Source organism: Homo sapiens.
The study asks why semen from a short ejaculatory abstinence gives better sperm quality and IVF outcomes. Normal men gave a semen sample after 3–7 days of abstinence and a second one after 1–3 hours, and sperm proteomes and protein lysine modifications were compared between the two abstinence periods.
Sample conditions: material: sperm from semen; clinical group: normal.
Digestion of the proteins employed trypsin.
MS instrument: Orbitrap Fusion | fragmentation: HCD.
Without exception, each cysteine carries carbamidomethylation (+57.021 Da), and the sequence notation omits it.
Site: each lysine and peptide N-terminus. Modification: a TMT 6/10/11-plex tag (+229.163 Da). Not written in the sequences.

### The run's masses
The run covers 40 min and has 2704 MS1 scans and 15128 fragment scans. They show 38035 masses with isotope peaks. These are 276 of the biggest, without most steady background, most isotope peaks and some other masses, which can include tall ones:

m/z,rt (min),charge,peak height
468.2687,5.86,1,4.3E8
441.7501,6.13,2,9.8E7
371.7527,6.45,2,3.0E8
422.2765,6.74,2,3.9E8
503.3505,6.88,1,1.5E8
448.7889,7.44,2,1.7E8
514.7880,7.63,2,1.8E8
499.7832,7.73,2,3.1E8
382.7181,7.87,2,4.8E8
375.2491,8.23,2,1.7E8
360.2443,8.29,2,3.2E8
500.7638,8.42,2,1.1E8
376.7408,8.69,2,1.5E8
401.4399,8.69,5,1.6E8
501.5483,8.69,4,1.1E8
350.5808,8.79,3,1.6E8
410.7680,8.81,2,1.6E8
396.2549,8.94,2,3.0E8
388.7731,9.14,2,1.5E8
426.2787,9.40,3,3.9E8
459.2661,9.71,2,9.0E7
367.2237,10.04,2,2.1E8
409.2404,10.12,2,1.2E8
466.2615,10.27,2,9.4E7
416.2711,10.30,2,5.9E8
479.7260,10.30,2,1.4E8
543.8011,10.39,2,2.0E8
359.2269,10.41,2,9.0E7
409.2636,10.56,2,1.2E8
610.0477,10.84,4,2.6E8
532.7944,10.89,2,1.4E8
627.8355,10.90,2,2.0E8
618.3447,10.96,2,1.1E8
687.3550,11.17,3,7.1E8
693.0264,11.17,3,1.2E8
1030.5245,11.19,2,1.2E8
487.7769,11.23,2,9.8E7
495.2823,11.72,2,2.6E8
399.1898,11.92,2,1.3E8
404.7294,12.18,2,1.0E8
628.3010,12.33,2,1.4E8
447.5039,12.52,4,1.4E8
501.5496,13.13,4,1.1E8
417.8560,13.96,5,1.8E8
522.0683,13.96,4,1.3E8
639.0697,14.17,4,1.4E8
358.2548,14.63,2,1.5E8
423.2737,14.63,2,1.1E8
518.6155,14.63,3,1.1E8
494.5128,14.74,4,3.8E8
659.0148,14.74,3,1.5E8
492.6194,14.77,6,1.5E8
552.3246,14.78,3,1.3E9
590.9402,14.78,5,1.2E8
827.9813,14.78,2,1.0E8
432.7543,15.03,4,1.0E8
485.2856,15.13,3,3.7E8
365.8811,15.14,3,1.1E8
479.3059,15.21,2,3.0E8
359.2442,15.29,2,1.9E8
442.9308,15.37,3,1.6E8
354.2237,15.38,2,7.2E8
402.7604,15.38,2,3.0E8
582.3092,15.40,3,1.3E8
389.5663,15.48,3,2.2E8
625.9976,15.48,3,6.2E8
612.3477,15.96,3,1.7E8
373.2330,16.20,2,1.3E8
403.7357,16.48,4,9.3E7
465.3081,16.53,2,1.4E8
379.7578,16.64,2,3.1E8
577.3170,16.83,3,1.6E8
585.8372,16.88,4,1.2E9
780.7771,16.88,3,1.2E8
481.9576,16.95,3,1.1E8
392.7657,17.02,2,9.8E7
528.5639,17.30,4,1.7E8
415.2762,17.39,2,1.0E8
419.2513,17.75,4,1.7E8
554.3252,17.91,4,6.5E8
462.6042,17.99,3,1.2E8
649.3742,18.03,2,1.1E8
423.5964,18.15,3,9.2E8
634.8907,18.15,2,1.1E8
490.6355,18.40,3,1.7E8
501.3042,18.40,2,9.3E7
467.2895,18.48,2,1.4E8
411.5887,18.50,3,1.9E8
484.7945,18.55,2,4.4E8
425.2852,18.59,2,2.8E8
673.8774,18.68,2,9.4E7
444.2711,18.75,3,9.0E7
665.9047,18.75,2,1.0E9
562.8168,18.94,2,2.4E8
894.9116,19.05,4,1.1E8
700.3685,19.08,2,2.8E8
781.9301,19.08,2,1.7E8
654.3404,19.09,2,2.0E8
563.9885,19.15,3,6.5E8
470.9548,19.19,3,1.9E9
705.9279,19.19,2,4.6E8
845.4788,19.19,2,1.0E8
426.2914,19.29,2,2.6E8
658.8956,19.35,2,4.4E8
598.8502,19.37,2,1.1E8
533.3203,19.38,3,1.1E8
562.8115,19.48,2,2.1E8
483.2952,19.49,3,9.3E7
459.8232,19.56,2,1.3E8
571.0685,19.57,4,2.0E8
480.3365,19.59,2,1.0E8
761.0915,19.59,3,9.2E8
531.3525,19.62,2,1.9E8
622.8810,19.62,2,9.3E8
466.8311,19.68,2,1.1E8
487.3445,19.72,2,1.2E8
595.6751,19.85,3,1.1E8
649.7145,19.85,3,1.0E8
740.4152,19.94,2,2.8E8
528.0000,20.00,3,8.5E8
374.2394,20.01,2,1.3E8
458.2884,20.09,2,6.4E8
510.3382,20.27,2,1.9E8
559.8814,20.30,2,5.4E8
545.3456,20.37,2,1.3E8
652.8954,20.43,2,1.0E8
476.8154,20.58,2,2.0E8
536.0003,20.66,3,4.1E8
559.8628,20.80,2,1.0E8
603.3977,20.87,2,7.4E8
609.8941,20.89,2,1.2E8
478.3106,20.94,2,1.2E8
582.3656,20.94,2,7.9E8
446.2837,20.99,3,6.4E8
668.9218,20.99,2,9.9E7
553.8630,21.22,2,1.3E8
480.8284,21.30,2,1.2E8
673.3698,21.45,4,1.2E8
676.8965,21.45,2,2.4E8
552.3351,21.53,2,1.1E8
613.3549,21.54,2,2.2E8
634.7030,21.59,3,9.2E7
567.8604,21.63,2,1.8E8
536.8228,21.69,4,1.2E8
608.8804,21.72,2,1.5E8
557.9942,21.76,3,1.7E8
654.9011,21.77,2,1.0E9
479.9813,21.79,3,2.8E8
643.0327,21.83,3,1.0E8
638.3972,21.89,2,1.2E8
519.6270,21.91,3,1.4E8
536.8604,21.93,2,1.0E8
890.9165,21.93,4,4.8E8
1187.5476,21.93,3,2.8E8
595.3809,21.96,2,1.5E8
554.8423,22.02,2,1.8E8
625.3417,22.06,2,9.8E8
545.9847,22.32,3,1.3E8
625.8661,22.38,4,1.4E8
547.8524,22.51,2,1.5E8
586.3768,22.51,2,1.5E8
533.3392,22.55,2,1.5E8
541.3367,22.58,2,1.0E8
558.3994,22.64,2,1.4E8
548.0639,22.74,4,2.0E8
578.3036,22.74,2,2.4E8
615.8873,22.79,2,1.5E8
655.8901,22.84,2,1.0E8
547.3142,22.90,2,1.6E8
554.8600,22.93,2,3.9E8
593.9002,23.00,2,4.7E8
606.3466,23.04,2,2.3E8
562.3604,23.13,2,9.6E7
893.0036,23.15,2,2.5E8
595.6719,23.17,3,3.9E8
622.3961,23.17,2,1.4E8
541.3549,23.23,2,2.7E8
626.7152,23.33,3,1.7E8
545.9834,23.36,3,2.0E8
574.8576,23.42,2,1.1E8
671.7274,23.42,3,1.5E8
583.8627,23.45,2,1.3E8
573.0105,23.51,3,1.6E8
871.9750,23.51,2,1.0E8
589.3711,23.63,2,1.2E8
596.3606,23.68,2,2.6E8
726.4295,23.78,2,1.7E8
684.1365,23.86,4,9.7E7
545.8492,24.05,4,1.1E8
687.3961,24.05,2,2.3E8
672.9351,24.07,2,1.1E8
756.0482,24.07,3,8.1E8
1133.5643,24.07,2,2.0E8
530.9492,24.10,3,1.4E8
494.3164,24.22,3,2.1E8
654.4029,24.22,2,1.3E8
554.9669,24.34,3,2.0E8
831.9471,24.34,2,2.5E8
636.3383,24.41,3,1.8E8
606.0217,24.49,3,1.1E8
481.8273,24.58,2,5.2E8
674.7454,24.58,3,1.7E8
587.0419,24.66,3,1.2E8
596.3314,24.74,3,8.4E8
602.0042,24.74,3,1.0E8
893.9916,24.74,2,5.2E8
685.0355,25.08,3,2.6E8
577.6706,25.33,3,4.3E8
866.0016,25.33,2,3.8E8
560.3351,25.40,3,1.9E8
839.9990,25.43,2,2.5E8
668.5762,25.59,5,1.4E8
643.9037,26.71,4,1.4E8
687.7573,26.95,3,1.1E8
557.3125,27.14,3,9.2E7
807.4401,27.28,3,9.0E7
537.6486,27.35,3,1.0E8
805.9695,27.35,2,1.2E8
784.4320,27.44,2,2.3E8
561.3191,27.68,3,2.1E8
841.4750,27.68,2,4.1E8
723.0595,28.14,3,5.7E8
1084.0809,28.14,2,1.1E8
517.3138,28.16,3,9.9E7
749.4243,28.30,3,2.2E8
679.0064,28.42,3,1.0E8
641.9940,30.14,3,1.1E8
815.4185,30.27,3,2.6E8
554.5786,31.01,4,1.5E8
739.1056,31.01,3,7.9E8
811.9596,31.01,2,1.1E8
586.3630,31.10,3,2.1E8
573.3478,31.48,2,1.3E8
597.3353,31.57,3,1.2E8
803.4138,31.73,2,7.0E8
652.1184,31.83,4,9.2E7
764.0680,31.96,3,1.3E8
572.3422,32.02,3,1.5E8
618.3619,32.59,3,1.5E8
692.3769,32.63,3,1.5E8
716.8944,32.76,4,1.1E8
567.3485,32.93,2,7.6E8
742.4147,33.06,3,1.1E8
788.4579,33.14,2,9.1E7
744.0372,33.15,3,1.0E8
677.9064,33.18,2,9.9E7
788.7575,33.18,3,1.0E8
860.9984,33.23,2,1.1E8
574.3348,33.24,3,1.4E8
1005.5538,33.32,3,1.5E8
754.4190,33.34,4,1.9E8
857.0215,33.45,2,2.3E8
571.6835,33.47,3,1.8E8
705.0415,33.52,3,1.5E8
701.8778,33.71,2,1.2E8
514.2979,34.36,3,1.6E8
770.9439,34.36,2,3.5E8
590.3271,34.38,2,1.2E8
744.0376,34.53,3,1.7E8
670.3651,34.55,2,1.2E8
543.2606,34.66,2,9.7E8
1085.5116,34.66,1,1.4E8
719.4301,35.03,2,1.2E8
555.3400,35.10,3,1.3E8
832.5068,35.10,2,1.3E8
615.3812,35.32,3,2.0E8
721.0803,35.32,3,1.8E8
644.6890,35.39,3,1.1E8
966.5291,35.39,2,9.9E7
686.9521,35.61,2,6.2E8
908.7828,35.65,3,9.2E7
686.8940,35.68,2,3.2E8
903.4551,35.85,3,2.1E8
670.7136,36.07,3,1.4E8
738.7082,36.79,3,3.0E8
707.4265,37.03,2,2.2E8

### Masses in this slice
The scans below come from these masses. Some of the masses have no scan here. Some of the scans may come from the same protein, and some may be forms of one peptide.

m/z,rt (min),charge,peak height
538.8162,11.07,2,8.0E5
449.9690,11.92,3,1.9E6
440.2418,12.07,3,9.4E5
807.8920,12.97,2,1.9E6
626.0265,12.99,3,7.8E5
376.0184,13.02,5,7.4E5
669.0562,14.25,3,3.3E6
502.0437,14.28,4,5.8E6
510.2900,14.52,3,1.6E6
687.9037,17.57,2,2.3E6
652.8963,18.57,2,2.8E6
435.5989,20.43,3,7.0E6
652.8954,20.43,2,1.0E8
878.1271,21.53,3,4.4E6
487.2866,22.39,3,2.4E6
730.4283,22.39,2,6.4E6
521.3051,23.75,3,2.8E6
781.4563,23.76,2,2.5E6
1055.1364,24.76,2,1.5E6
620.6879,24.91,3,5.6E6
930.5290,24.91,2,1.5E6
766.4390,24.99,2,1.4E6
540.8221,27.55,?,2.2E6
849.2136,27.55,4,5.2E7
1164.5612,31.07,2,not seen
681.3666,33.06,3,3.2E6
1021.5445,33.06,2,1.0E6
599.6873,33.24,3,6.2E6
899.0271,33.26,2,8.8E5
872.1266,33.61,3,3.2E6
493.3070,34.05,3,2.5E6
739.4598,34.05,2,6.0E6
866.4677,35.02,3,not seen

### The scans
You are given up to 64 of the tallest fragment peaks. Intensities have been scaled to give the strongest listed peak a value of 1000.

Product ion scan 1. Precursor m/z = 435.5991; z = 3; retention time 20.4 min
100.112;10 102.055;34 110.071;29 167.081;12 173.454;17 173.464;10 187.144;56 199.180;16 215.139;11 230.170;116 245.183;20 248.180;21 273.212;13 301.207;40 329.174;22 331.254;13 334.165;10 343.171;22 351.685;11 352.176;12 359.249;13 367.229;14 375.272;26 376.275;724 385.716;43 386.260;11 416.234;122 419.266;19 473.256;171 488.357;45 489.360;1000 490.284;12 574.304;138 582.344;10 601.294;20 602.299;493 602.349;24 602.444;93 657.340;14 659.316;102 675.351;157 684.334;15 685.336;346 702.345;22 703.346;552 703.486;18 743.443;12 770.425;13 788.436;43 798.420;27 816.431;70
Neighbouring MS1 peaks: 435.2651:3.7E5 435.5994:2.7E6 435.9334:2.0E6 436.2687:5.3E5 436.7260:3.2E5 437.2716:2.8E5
ID: ADGETILK (secure)
From: Spermine synthase (SMS, P52788)
Explained peaks:
376.275 y1
489.360 y2
245.183 y2 2+
602.444 y3
703.486 y4
301.207 b1
416.234 b2
473.256 b3
602.299 b4
703.346 b5
816.431 b6
359.249 y1-NH3
685.336 b5-H2O
798.420 b6-H2O
273.212 a1
574.304 a4
675.351 a5
788.436 a6
187.144 int. TI-CO
215.139 int. TI
102.055 imm(E)
230.170 intact tag

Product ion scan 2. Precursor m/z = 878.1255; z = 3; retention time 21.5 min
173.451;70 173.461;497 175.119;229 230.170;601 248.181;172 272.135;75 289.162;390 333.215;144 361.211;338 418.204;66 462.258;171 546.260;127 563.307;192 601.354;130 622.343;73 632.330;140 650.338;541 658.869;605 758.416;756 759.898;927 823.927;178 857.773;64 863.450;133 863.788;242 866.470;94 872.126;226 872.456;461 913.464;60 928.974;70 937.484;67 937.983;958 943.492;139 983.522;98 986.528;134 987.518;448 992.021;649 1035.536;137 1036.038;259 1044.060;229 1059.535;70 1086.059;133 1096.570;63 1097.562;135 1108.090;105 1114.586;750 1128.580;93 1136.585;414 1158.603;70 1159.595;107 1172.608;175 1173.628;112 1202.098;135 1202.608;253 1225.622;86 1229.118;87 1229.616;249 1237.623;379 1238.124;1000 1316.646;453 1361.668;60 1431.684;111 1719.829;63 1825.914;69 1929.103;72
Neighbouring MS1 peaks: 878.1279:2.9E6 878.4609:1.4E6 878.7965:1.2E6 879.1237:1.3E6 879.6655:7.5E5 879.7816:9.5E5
ID: MTTSPPKDSDQLDVIQENR (secure)
From: E3 ubiquitin-protein ligase UBR4 (UBR4, Q5T4S7)
Explained peaks:
175.119 y1
289.162 y2
418.204 y3
546.260 y4
758.416 y6
986.528 y8
1114.586 y9
1229.616 y10
1316.646 y11
1431.684 y12
943.492 y14 2+
992.021 y15 2+
1035.536 y16 2+
1086.059 y17 2+
1136.585 y18 2+
361.211 b1
462.258 b2
563.307 b3
650.338 b4
601.354 b7 2+
658.869 b8 2+
759.898 b10 2+
823.927 b11 2+
937.983 b13 2+
987.518 b14 2+
1044.060 b15 2+
1108.090 b16 2+
1172.608 b17 2+
272.135 y2-NH3
1096.570 y9-H2O
1097.562 y9-NH3
632.330 b4-H2O
928.974 b13-H2O 2+
333.215 a1
622.343 a4
872.126 parent-H2O 3+
872.456 parent-NH3 3+
230.170 intact tag
1036.038 y16 2+ iso1

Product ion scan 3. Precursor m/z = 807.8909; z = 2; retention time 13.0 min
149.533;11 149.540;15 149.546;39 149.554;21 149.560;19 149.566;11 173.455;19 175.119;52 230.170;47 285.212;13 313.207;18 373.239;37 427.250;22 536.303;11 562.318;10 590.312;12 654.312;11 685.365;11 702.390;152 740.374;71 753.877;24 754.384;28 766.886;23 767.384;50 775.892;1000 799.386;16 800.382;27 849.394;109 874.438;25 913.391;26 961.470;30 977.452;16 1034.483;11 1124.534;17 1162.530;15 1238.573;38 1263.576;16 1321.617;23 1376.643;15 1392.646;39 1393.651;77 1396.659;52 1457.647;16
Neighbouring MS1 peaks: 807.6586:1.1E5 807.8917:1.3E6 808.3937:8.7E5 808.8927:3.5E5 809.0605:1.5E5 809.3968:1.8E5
ID: M[+15.9949]NYSGDQGQTIR (secure)
From: E3 ubiquitin-protein ligase UBR4 (UBR4, Q5T4S7)
Explained peaks:
175.119 y1
702.390 y6
874.438 y8
961.470 y9
1124.534 y10
1238.573 y11
654.312 b3
913.391 b6
685.365 y6-NH3
800.382 y7-NH3
427.250 b2-CH4SO
590.312 b3-CH4SO
849.394 b6-CH4SO
977.452 b7-CH4SO
1162.530 b9-CH4SO
1263.576 b10-CH4SO
775.892 parent-CH4SO 2+
230.170 intact tag

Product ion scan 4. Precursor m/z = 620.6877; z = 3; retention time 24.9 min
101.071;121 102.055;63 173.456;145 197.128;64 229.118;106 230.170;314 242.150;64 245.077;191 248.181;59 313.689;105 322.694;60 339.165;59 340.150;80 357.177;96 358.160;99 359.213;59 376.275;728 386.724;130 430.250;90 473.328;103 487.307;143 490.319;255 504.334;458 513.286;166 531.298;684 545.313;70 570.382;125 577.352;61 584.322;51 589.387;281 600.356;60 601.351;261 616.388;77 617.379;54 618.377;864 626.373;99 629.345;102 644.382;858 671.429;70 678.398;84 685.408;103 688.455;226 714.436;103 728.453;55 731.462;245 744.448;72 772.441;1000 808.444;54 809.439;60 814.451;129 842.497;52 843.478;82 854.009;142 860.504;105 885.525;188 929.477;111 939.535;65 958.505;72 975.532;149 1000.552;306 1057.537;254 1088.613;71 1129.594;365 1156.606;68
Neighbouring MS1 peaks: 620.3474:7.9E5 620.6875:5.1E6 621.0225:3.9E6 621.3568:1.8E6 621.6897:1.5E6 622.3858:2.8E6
ID: EATIQLDELNQK (secure)
From: Dynein axonemal heavy chain 10 (DNAH10, Q8IVF4)
Explained peaks:
376.275 y1
504.334 y2
618.377 y3
731.462 y4
860.504 y5
975.532 y6
1088.613 y7
359.213 b1
430.250 b2
531.298 b3
644.382 b4
772.441 b5
885.525 b6
1000.552 b7
1129.594 b8
487.307 y2-NH3
601.351 y3-NH3
714.436 y4-NH3
842.497 y5-H2O
843.478 y5-NH3
958.505 y6-NH3
513.286 b3-H2O
626.373 b4-H2O
616.388 a4
744.448 a5
229.118 int. LD
242.150 int. IQ
245.077 int. DE
340.150 int. LDE-H2O
357.177 int. QLD
358.160 int. LDE
101.071 imm(Q)
102.055 imm(E)
230.170 intact tag

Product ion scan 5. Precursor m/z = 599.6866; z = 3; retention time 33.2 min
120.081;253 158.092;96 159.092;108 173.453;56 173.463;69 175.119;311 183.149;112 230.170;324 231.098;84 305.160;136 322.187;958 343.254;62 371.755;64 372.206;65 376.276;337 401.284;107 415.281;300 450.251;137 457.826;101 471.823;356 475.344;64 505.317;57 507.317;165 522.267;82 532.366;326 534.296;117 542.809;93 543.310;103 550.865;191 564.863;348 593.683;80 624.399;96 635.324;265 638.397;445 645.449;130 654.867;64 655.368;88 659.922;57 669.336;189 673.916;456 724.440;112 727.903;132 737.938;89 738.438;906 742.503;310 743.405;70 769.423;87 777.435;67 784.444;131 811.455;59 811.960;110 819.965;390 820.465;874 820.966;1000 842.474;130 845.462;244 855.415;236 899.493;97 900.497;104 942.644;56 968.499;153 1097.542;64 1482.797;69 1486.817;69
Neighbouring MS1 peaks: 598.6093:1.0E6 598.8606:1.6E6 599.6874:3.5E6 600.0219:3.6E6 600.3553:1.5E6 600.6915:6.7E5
ID: LKELWFAEFR (secure)
From: Dynein axonemal heavy chain 3 (DNAH3, Q8TD57)
Explained peaks:
175.119 y1
322.187 y2
522.267 y4
669.336 y5
855.415 y6
968.499 y7
1097.542 y8
727.903 y9 2+
343.254 b1
415.281 b3 2+
942.644 b4
471.823 b4 2+
564.863 b5 2+
638.397 b6 2+
673.916 b7 2+
738.438 b8 2+
158.092 y1-NH3
305.160 y2-NH3
593.683 parent-H2O 3+
120.081 imm(F)
159.092 imm(W)
230.170 intact tag
Another precursor seems to contribute: THFAGVGPAQLLDLPLGVK, charge 4, m/z 598.61; its peaks: y1 376.276, y2 475.344, y3 532.366, y4 645.449, y5 742.503, b5 743.405, b6 842.474, b7 899.493

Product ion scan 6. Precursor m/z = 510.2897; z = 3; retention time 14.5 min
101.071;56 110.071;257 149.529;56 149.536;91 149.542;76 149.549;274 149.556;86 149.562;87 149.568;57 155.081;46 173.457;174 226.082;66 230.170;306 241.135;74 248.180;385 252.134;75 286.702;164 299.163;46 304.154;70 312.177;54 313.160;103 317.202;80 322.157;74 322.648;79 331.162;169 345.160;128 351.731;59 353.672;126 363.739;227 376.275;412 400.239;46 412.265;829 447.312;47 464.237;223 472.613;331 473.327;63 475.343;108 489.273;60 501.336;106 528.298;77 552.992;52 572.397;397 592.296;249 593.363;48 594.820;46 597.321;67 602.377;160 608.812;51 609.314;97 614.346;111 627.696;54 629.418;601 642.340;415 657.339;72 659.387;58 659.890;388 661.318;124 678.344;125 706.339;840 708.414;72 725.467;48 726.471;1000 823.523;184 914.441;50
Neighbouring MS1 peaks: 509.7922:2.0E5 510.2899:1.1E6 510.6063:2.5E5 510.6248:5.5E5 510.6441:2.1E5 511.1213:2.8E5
ID: SM[+15.9949]QNPPGPVK (secure)
From: Dynein axonemal heavy chain 3 (DNAH3, Q8TD57)
Explained peaks:
376.275 y1
475.343 y2
572.397 y3
286.702 y3 2+
629.418 y4
726.471 y5
363.739 y5 2+
823.523 y6
412.265 y6 2+
317.202 b1
464.237 b2
592.296 b3
706.339 b4
400.239 b2-CH4SO
528.298 b3-CH4SO
642.340 b4-CH4SO
678.344 a4
155.081 int. PG
252.134 int. PPG
101.071 imm(Q)
230.170 intact tag

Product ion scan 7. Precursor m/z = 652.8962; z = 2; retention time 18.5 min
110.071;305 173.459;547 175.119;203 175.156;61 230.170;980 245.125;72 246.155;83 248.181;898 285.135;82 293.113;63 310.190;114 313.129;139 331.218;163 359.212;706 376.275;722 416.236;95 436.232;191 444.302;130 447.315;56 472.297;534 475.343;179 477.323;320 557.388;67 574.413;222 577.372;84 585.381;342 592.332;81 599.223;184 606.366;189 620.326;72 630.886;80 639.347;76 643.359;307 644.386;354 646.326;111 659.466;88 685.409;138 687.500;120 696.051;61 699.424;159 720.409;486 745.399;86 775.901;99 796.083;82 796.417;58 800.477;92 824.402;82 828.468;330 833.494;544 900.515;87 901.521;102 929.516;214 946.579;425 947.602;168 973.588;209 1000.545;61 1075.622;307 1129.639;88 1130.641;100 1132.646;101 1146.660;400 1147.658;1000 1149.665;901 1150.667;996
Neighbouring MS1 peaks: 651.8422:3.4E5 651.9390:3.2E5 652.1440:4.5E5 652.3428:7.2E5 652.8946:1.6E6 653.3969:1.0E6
ID: EIINETK (secure)
From: Dynein axonemal heavy chain 10 (DNAH10, Q8IVF4)
Explained peaks:
376.275 y1
477.323 y2
606.366 y3
720.409 y4
833.494 y5
946.579 y6
359.212 b1
472.297 b2
585.381 b3
699.424 b4
828.468 b5
929.516 b6
331.218 a1
444.302 a2
557.388 a3
800.477 a5
901.521 a6
644.386 parent-NH3 2+
230.170 intact tag

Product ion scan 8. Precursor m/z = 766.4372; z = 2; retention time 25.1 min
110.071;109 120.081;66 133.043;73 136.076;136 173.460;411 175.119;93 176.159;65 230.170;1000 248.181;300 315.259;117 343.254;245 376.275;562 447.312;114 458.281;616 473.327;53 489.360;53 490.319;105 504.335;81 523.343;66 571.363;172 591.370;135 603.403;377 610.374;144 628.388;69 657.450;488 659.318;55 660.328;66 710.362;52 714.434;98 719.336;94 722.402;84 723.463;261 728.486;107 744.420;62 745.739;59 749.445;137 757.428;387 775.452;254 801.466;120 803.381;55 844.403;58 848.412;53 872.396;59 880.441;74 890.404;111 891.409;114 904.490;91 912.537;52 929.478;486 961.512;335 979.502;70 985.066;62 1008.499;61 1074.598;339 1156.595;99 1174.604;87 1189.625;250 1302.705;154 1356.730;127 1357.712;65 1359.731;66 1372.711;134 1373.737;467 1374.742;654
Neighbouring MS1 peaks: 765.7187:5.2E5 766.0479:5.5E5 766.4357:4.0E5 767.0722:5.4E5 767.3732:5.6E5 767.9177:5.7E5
ID: LDLGEGDLNK (secure)
From: TELO2-interacting protein 1 homolog (TTI1, O43156)
Explained peaks:
376.275 y1
490.319 y2
603.403 y3
775.452 y5
904.490 y6
961.512 y7
1074.598 y8
1189.625 y9
343.254 b1
458.281 b2
571.363 b3
628.388 b4
757.428 b5
929.478 b7
1156.595 b9
610.374 b4-H2O
315.259 a1
230.170 intact tag

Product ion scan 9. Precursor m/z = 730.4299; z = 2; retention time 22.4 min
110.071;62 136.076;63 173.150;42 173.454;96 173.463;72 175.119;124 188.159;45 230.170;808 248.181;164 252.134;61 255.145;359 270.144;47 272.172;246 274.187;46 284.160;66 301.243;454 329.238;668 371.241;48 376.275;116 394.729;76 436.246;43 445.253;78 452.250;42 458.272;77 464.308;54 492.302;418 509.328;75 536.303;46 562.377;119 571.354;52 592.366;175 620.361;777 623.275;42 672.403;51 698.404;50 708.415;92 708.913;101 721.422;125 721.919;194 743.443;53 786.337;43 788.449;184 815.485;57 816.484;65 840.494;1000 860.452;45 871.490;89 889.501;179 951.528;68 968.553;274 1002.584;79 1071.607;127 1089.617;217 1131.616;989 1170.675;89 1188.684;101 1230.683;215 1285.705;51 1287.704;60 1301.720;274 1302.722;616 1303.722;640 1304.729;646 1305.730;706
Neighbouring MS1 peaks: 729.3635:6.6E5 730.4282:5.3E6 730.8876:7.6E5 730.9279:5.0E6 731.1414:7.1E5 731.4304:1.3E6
ID: VYQPATISVPR (secure)
From: Dynein axonemal heavy chain 3 (DNAH3, Q8TD57)
Explained peaks:
175.119 y1
272.172 y2
371.241 y3
458.272 y4
571.354 y5
672.403 y6
743.443 y7
840.494 y8
968.553 y9
1131.616 y10
329.238 b1
492.302 b2
620.361 b3
788.449 b5
889.501 b6
1002.584 b7
1089.617 b8
1188.684 b9
255.145 y2-NH3
951.528 y9-NH3
871.490 b6-H2O
1071.607 b8-H2O
1170.675 b9-H2O
301.243 a1
464.308 a2
592.366 a3
721.422 parent-H2O 2+
721.919 parent-NH3 2+
252.134 int. PAT-H2O
270.144 int. PAT
284.160 int. SVP
136.076 imm(Y)
230.170 intact tag

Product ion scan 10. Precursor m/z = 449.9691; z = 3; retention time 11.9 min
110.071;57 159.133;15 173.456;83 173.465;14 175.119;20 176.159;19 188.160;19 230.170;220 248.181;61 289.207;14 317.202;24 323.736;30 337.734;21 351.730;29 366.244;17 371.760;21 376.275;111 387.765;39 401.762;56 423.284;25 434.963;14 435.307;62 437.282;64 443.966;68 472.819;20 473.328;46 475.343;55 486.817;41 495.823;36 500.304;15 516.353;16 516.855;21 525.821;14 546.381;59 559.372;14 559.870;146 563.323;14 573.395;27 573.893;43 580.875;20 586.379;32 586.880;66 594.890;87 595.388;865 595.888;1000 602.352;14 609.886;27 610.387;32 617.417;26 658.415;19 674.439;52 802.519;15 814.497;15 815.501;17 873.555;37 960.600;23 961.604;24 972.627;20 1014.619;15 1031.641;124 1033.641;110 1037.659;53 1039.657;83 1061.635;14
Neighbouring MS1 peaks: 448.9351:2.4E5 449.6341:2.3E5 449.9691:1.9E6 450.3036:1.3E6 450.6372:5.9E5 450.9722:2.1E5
ID: SKGAAVK (secure)
From: Calcium/calmodulin-dependent protein kinase type II subunit delta (CAMK2D, Q13557)
Explained peaks:
376.275 y1
475.343 y2
546.381 y3
617.417 y4
674.439 y5
516.353 y6 2+
317.202 b1
337.734 b2 2+
366.244 b3 2+
802.519 b4
401.762 b4 2+
873.555 b5
437.282 b5 2+
972.627 b6
486.817 b6 2+
289.207 a1
443.966 parent-H2O 3+
230.170 intact tag
516.855 y6 2+ iso1

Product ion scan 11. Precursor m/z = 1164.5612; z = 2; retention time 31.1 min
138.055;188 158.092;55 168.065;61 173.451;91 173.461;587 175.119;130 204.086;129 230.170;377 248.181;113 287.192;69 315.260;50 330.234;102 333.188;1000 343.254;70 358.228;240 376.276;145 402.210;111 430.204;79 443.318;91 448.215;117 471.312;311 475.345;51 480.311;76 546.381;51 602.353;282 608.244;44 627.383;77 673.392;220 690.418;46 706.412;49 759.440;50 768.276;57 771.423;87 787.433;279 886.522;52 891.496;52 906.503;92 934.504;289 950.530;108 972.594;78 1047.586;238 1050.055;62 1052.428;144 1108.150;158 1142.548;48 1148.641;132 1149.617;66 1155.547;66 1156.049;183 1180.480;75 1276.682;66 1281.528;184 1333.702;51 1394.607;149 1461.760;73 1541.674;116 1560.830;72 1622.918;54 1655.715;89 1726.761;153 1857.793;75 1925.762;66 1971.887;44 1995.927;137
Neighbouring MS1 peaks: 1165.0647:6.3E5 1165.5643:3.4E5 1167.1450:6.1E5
ID: no reliable match

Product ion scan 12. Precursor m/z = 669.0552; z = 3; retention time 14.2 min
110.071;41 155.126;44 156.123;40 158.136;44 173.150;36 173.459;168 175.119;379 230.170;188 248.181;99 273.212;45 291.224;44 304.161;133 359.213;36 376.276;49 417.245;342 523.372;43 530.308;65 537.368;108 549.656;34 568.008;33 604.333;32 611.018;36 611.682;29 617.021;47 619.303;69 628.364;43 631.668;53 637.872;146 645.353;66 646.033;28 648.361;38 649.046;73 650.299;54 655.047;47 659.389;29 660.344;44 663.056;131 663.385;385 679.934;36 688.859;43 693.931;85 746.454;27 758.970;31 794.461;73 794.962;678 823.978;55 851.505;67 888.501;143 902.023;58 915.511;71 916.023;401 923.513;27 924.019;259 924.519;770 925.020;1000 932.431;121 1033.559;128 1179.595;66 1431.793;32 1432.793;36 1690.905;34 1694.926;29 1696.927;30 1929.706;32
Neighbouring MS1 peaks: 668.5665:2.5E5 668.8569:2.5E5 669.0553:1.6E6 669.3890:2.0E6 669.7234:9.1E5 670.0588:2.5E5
ID: EKKPSESDLER (secure)
From: Dynein axonemal heavy chain 3 (DNAH3, Q8TD57)
Explained peaks:
175.119 y1
304.161 y2
417.245 y3
619.303 y5
932.431 y8
645.353 y9 2+
823.978 y10 2+
549.656 y10 3+
359.213 b1
537.368 b3 2+
693.931 b6 2+
794.962 b8 2+
851.505 b9 2+
916.023 b10 2+
663.056 parent-H2O 3+
663.385 parent-NH3 3+
230.170 intact tag

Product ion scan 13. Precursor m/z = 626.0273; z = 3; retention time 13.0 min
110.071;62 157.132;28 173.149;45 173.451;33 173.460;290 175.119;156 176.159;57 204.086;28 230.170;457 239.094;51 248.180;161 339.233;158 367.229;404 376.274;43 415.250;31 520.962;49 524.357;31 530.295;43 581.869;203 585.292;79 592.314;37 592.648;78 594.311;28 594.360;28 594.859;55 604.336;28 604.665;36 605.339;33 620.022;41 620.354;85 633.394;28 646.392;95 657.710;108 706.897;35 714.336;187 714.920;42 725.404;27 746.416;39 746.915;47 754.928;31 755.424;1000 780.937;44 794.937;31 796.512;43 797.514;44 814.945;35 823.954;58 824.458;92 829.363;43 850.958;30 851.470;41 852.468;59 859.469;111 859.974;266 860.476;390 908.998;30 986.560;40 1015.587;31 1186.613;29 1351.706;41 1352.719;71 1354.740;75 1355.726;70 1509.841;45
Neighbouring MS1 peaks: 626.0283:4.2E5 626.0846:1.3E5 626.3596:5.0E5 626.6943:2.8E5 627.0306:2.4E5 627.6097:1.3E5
ID: HPLIKDEHCIR (secure)
From: Dynein axonemal heavy chain 10 (DNAH10, Q8IVF4)
Explained peaks:
175.119 y1
585.292 y4
714.336 y5
829.363 y6
1186.613 y7
706.897 y9 2+
1509.841 y10
755.424 y10 2+
367.229 b1
524.357 b5 2+
581.869 b6 2+
646.392 b7 2+
714.920 b8 2+
794.937 b9 2+
851.470 b10 2+
746.416 y10-H2O 2+
746.915 y10-NH3 2+
339.233 a1
620.022 parent-H2O 3+
620.354 parent-NH3 3+
796.512 int. PLIKD
110.071 imm(H)
230.170 intact tag
797.514 int. PLIKD iso1

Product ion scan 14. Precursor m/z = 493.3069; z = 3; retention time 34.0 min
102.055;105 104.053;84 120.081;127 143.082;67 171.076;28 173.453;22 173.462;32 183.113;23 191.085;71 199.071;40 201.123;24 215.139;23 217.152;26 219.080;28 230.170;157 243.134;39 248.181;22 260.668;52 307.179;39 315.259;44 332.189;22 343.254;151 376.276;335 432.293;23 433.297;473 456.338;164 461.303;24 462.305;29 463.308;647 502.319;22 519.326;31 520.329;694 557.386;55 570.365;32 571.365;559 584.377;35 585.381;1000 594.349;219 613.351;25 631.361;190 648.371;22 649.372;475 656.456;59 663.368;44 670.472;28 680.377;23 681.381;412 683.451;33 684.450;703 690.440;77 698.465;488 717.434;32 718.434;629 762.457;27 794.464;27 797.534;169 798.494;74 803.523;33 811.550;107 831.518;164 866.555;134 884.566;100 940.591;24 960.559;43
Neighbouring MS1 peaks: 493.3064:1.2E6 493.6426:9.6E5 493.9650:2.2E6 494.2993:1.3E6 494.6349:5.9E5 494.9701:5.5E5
ID: ILEVLSMSK (secure)
From: Dynein axonemal heavy chain 3 (DNAH3, Q8TD57)
Explained peaks:
376.276 y1
463.308 y2
594.349 y3
681.381 y4
794.464 y5
343.254 b1
456.338 b2
585.381 b3
684.450 b4
797.534 b5
884.566 b6
663.368 y4-H2O
332.189 y4-H2O 2+
866.555 b6-H2O
315.259 a1
557.386 a3
656.456 a4
183.113 int. LS-H2O
191.085 int. SM-CO
201.123 int. LS
215.139 int. LE-CO
219.080 int. SM
243.134 int. LE
102.055 imm(E)
104.053 imm(M)
230.170 intact tag

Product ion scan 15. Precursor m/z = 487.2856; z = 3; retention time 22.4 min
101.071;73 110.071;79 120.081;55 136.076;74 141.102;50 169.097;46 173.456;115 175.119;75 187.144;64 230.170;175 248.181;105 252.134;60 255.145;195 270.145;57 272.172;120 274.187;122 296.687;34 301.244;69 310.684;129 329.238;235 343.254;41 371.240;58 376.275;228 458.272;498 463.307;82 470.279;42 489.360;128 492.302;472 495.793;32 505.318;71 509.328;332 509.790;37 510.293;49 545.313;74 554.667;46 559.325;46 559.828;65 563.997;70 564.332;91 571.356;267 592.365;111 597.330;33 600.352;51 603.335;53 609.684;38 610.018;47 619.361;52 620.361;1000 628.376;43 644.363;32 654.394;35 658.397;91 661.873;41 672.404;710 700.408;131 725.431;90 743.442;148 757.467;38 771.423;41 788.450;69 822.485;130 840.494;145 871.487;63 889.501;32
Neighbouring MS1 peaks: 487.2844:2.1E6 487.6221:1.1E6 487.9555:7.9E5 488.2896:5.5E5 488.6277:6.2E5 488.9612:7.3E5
Same neutral mass as scan 9, at another charge and at about the same time. Shared peaks include that scan's y1, y2, y3, y4, y5, y6, y7 and y8.
ID: VYQPATISVPR (secure)
From: Dynein axonemal heavy chain 3 (DNAH3, Q8TD57)
Explained peaks:
175.119 y1
272.172 y2
371.240 y3
458.272 y4
571.356 y5
672.404 y6
743.442 y7
840.494 y8
329.238 b1
492.302 b2
620.361 b3
788.450 b5
889.501 b6
255.145 y2-NH3
654.394 y6-H2O
725.431 y7-H2O
822.485 y8-H2O
603.335 b3-NH3
771.423 b5-NH3
871.487 b6-H2O
301.244 a1
592.365 a3
141.102 int. PA-CO
169.097 int. PA
252.134 int. PAT-H2O
270.145 int. PAT
101.071 imm(Q)
136.076 imm(Y)
230.170 intact tag

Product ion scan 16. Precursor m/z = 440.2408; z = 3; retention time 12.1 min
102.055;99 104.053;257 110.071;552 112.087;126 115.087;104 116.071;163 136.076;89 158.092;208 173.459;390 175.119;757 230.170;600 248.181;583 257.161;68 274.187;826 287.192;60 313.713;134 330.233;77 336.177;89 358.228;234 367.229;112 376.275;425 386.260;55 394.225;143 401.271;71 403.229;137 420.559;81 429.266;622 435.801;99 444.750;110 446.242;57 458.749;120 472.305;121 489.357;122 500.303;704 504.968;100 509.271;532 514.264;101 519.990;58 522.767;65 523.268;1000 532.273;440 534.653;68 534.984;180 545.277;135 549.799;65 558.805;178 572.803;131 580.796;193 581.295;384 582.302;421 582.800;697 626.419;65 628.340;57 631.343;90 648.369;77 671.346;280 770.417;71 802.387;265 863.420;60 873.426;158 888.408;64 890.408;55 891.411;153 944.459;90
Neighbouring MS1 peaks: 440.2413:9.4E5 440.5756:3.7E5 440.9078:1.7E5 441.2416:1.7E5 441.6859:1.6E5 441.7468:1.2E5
ID: GAAAMREEVR (secure)
From: E3 ubiquitin-protein ligase UBR4 (UBR4, Q5T4S7)
Explained peaks:
175.119 y1
274.187 y2
403.229 y3
532.273 y4
287.192 b1
358.228 b2
429.266 b3
500.303 b4
631.343 b5
394.225 b6 2+
458.749 b7 2+
523.268 b8 2+
572.803 b9 2+
158.092 y1-NH3
257.161 y2-NH3
514.264 y4-H2O
671.346 y5-NH3
336.177 y5-NH3 2+
802.387 y6-NH3
873.426 y7-NH3
944.459 y8-NH3
770.417 b6-NH3
330.233 a2
401.271 a3
472.305 a4
102.055 imm(E)
104.053 imm(M)
112.087 imm(R-NH3)
230.170 intact tag

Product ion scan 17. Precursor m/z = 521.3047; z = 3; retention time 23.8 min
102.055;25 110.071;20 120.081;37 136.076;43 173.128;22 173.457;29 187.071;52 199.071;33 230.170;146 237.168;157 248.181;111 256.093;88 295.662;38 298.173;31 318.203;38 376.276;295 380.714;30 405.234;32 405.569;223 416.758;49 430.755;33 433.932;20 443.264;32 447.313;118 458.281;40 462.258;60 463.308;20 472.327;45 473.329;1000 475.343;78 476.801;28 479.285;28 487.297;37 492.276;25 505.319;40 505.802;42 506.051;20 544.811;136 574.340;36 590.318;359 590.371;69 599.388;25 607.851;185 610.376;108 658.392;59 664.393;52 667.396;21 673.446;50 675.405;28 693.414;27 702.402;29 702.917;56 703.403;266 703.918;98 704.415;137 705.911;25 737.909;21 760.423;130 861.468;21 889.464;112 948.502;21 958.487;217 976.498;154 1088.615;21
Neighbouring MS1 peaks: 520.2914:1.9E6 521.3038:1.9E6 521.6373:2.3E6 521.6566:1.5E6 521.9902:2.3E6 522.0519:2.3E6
ID: TMQIGESLPK (secure)
From: Dynein axonemal heavy chain 3 (DNAH3, Q8TD57)
Explained peaks:
376.276 y1
473.329 y2
237.168 y2 2+
673.446 y4
462.258 b2
590.318 b3
703.403 b4
760.423 b5
889.464 b6
976.498 b7
958.487 b7-H2O
675.405 a4
861.468 a6
948.502 a7
187.071 int. GE
298.173 int. SLP
102.055 imm(E)
230.170 intact tag

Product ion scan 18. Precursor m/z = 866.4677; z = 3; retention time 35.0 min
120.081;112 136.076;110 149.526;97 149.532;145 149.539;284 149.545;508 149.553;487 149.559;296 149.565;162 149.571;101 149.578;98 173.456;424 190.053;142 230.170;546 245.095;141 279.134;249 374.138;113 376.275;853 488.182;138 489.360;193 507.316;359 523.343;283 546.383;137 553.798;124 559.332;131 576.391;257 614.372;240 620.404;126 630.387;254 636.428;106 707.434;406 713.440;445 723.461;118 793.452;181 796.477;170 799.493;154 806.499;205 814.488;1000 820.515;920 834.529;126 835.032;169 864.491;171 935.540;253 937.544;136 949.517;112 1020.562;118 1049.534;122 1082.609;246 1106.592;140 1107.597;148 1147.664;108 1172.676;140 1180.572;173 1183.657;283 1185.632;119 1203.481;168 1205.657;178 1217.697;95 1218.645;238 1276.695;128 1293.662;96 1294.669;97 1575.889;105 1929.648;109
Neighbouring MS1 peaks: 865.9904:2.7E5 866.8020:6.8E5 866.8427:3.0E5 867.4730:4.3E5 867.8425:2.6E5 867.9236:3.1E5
ID: VDGLVTPM[+15.9949]ENLTFDPFSIK (secure)
From: Dynein axonemal heavy chain 10 (DNAH10, Q8IVF4)
Explained peaks:
376.275 y1
489.360 y2
576.391 y3
723.461 y4
820.515 y5
935.540 y6
1082.609 y7
1183.657 y8
614.372 b4
713.440 b5
814.488 b6
796.477 b6-H2O
374.138 int. PM[+15.9949]E
488.182 int. PM[+15.9949]EN
120.081 imm(F)
230.170 intact tag

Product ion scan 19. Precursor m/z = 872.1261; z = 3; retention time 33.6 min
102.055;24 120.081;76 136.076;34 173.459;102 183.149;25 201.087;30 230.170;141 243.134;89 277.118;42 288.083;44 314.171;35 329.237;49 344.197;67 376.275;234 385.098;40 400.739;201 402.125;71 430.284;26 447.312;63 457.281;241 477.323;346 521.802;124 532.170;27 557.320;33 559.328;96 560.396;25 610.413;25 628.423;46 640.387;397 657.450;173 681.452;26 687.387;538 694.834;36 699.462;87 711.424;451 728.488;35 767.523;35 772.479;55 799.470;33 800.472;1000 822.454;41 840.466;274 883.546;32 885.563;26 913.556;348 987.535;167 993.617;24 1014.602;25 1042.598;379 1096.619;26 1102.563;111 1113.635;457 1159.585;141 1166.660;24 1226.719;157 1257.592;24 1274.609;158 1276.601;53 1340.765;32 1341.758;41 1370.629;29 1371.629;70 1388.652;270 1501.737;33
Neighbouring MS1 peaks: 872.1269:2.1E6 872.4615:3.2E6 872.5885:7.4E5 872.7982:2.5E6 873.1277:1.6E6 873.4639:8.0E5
ID: VTEQLIEAINN[+0.9840]GDFEAYTK (secure)
From: Calcium/calmodulin-dependent protein kinase type II subunit delta (CAMK2D, Q13557)
Explained peaks:
376.275 y1
477.323 y2
640.387 y3
711.424 y4
840.466 y5
987.535 y6
1102.563 y7
1159.585 y8
1274.609 y9
1388.652 y10
694.834 y10 2+
1501.737 y11
329.237 b1
430.284 b2
559.328 b3
687.387 b4
800.472 b5
913.556 b6
1042.598 b7
1113.635 b8
1226.719 b9
1340.765 b10
822.454 y5-H2O
1257.592 y9-NH3
1371.629 y10-NH3
1096.619 b8-NH3
772.479 a5
885.563 a6
1014.602 a7
201.087 int. EA
243.134 int. IE
277.118 int. FE
288.083 int. N[+0.9840]GD
314.171 int. IEA
402.125 int. NN[+0.9840]GD
102.055 imm(E)
120.081 imm(F)
136.076 imm(Y)
230.170 intact tag
1341.758 b10 iso1

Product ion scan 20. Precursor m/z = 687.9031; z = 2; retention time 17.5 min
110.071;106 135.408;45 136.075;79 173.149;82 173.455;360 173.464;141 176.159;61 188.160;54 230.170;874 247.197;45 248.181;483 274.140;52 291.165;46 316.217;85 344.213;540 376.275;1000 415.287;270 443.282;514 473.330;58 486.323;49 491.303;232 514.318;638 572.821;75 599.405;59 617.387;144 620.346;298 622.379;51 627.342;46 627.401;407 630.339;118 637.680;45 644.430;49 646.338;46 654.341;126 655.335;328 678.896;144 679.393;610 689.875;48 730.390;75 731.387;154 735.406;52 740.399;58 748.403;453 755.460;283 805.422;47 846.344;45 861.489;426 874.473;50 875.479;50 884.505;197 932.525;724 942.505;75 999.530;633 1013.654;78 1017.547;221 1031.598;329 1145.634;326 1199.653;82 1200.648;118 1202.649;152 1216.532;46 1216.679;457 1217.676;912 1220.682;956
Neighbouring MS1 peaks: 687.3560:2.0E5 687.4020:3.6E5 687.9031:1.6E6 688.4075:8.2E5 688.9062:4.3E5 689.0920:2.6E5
ID: NVALQEDK (secure)
From: Dynein axonemal heavy chain 10 (DNAH10, Q8IVF4)
Explained peaks:
376.275 y1
491.303 y2
620.346 y3
748.403 y4
861.489 y5
932.525 y6
1031.598 y7
344.213 b1
443.282 b2
514.318 b3
627.401 b4
755.460 b5
884.505 b6
999.530 b7
730.390 y4-H2O
316.217 a1
415.287 a2
486.323 a3
599.405 a4
678.896 parent-H2O 2+
679.393 parent-NH3 2+
230.170 intact tag

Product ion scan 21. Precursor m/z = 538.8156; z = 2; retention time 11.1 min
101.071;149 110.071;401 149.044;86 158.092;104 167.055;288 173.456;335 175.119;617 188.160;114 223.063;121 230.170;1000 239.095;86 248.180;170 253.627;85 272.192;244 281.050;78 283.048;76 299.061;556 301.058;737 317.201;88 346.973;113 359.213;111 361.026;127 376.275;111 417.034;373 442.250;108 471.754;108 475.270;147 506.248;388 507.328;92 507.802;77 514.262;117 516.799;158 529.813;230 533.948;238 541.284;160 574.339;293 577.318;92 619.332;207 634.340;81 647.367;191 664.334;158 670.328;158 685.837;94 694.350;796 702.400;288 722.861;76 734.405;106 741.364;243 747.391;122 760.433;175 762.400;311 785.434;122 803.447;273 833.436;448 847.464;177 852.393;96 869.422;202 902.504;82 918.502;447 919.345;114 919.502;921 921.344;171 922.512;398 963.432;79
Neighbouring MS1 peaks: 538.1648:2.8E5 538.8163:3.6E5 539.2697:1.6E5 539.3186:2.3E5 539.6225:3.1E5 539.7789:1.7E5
ID: SASVQTVR (secure)
From: Rho GTPase-activating protein 8 (ARHGAP8, P85298)
Explained peaks:
175.119 y1
760.433 y7
317.201 b1
475.270 b3
574.339 b4
702.400 b5
803.447 b6
902.504 b7
158.092 y1-NH3
785.434 b6-H2O
529.813 parent-H2O 2+
101.071 imm(Q)
230.170 intact tag

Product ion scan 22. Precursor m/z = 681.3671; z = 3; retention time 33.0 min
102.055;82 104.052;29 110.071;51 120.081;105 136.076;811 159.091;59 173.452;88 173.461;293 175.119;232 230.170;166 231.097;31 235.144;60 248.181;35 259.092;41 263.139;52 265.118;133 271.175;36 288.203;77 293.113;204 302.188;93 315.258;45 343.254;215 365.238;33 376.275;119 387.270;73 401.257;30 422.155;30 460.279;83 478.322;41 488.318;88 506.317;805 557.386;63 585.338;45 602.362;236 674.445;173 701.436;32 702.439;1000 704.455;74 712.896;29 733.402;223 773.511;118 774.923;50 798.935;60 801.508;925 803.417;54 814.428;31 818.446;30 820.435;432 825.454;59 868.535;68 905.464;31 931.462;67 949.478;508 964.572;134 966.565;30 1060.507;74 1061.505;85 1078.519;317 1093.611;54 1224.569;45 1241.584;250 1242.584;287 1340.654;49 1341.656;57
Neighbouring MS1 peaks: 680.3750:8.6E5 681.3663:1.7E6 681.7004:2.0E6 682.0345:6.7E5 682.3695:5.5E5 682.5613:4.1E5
ID: LYPVVYEESMNTVLR (secure)
From: Dynein axonemal heavy chain 3 (DNAH3, Q8TD57)
Explained peaks:
175.119 y1
288.203 y2
387.270 y3
488.318 y4
602.362 y5
733.402 y6
820.435 y7
949.478 y8
1078.519 y9
1241.584 y10
1340.654 y11
343.254 b1
506.317 b2
702.439 b4
801.508 b5
964.572 b6
1093.611 b7
271.175 y2-NH3
585.338 y5-NH3
931.462 y8-H2O
1060.507 y9-H2O
315.258 a1
478.322 a2
674.445 a4
773.511 a5
231.097 int. EE-CO
235.144 int. VY-CO
259.092 int. EE
263.139 int. VY
265.118 int. YE-CO
293.113 int. YE
422.155 int. YEE
102.055 imm(E)
104.052 imm(M)
136.076 imm(Y)
230.170 intact tag
1061.505 y9-H2O iso1
1242.584 y10 iso1
1341.656 y11 iso1

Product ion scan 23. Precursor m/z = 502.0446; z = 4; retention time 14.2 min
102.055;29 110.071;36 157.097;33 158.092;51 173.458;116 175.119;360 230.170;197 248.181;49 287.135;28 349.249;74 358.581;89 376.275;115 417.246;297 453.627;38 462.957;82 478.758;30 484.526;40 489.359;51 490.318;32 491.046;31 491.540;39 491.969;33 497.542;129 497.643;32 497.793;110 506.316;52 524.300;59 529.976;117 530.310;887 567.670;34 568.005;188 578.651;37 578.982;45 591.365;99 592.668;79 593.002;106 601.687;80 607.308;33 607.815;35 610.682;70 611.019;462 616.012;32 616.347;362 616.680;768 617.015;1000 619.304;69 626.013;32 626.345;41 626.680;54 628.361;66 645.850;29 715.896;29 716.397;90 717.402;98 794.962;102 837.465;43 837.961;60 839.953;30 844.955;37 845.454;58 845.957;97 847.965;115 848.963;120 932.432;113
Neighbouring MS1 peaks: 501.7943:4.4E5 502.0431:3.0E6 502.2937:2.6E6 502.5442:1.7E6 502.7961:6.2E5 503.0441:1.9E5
Same neutral mass as scan 12, at another charge and at about the same time. The peaks in common include that scan's b8 2+, y1, y3, y5 and y8.
ID: EKKPSESDLER (secure)
From: Dynein axonemal heavy chain 3 (DNAH3, Q8TD57)
Explained peaks:
175.119 y1
417.246 y3
619.304 y5
932.432 y8
358.581 b3 3+
462.957 b6 3+
491.969 b7 3+
794.962 b8 2+
530.310 b8 3+
568.005 b9 3+
611.019 b10 3+
158.092 y1-NH3
287.135 y2-NH3
497.542 parent-H2O 4+
102.055 imm(E)
230.170 intact tag
497.793 parent-H2O 4+ iso1

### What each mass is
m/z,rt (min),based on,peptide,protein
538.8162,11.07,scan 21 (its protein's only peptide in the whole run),SASVQTVR,ARHGAP8 (rests on one peptide)
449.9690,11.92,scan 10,SKGAAVK,CAMK2D
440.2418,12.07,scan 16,GAAAMREEVR,UBR4
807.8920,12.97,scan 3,M[+15.9949]NYSGDQGQTIR,UBR4
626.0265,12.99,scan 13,HPLIKDEHCIR,DNAH10
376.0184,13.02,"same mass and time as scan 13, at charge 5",HPLIKDEHCIR,DNAH10
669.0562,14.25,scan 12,EKKPSESDLER,DNAH3
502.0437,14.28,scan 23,EKKPSESDLER,DNAH3
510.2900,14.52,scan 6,SM[+15.9949]QNPPGPVK,DNAH3
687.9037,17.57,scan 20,NVALQEDK,DNAH10
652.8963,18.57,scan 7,EIINETK,DNAH10
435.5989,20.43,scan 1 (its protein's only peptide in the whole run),ADGETILK,SMS (rests on one peptide)
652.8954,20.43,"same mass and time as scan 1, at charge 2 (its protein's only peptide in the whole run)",ADGETILK,SMS (rests on one peptide)
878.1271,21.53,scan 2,MTTSPPKDSDQLDVIQENR,UBR4
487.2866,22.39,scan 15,VYQPATISVPR,DNAH3
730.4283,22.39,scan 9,VYQPATISVPR,DNAH3
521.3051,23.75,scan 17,TMQIGESLPK,DNAH3
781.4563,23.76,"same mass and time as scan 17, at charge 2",TMQIGESLPK,DNAH3
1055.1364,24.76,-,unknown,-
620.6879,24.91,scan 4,EATIQLDELNQK,DNAH10
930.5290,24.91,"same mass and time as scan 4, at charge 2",EATIQLDELNQK,DNAH10
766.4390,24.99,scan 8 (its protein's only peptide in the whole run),LDLGEGDLNK,TTI1 (rests on one peptide)
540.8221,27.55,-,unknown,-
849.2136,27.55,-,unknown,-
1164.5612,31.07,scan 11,unknown,-
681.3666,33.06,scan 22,LYPVVYEESMNTVLR,DNAH3
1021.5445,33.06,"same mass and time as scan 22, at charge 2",LYPVVYEESMNTVLR,DNAH3
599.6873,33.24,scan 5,LKELWFAEFR,DNAH3
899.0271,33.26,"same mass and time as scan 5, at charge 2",LKELWFAEFR,DNAH3
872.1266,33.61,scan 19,VTEQLIEAINN[+0.9840]GDFEAYTK,CAMK2D
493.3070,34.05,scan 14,ILEVLSMSK,DNAH3
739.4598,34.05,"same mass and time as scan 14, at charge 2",ILEVLSMSK,DNAH3
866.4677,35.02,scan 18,VDGLVTPM[+15.9949]ENLTFDPFSIK,DNAH10

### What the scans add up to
- Scans 2, 3 and 16: 3 peptides of E3 ubiquitin-protein ligase UBR4 (UBR4, Q5T4S7). These scans cover residues 1471-1489, 1875-1886 and 3917-3926 of its 5183 residues.
- Scans 4, 7, 13, 18 and 20: 5 peptides of Dynein axonemal heavy chain 10 (DNAH10, Q8IVF4). These scans cover residues 509-527, 672-678, 693-700, 1038-1048 and 3056-3067 of its 4471 residues.
- Scans 5, 6, 9, 12, 14, 15, 17, 22 and 23: 7 peptides of Dynein axonemal heavy chain 3 (DNAH3, Q8TD57). These scans cover residues 129-139, 223-233, 354-363, 2787-2796, 3242-3250, 3863-3877 and 4031-4040 of its 4116 residues.
- Scans 10 and 19: 2 peptides of Calcium/calmodulin-dependent protein kinase type II subunit delta (CAMK2D, Q13557). These scans cover residues 148-154 and 353-371 of its 499 residues.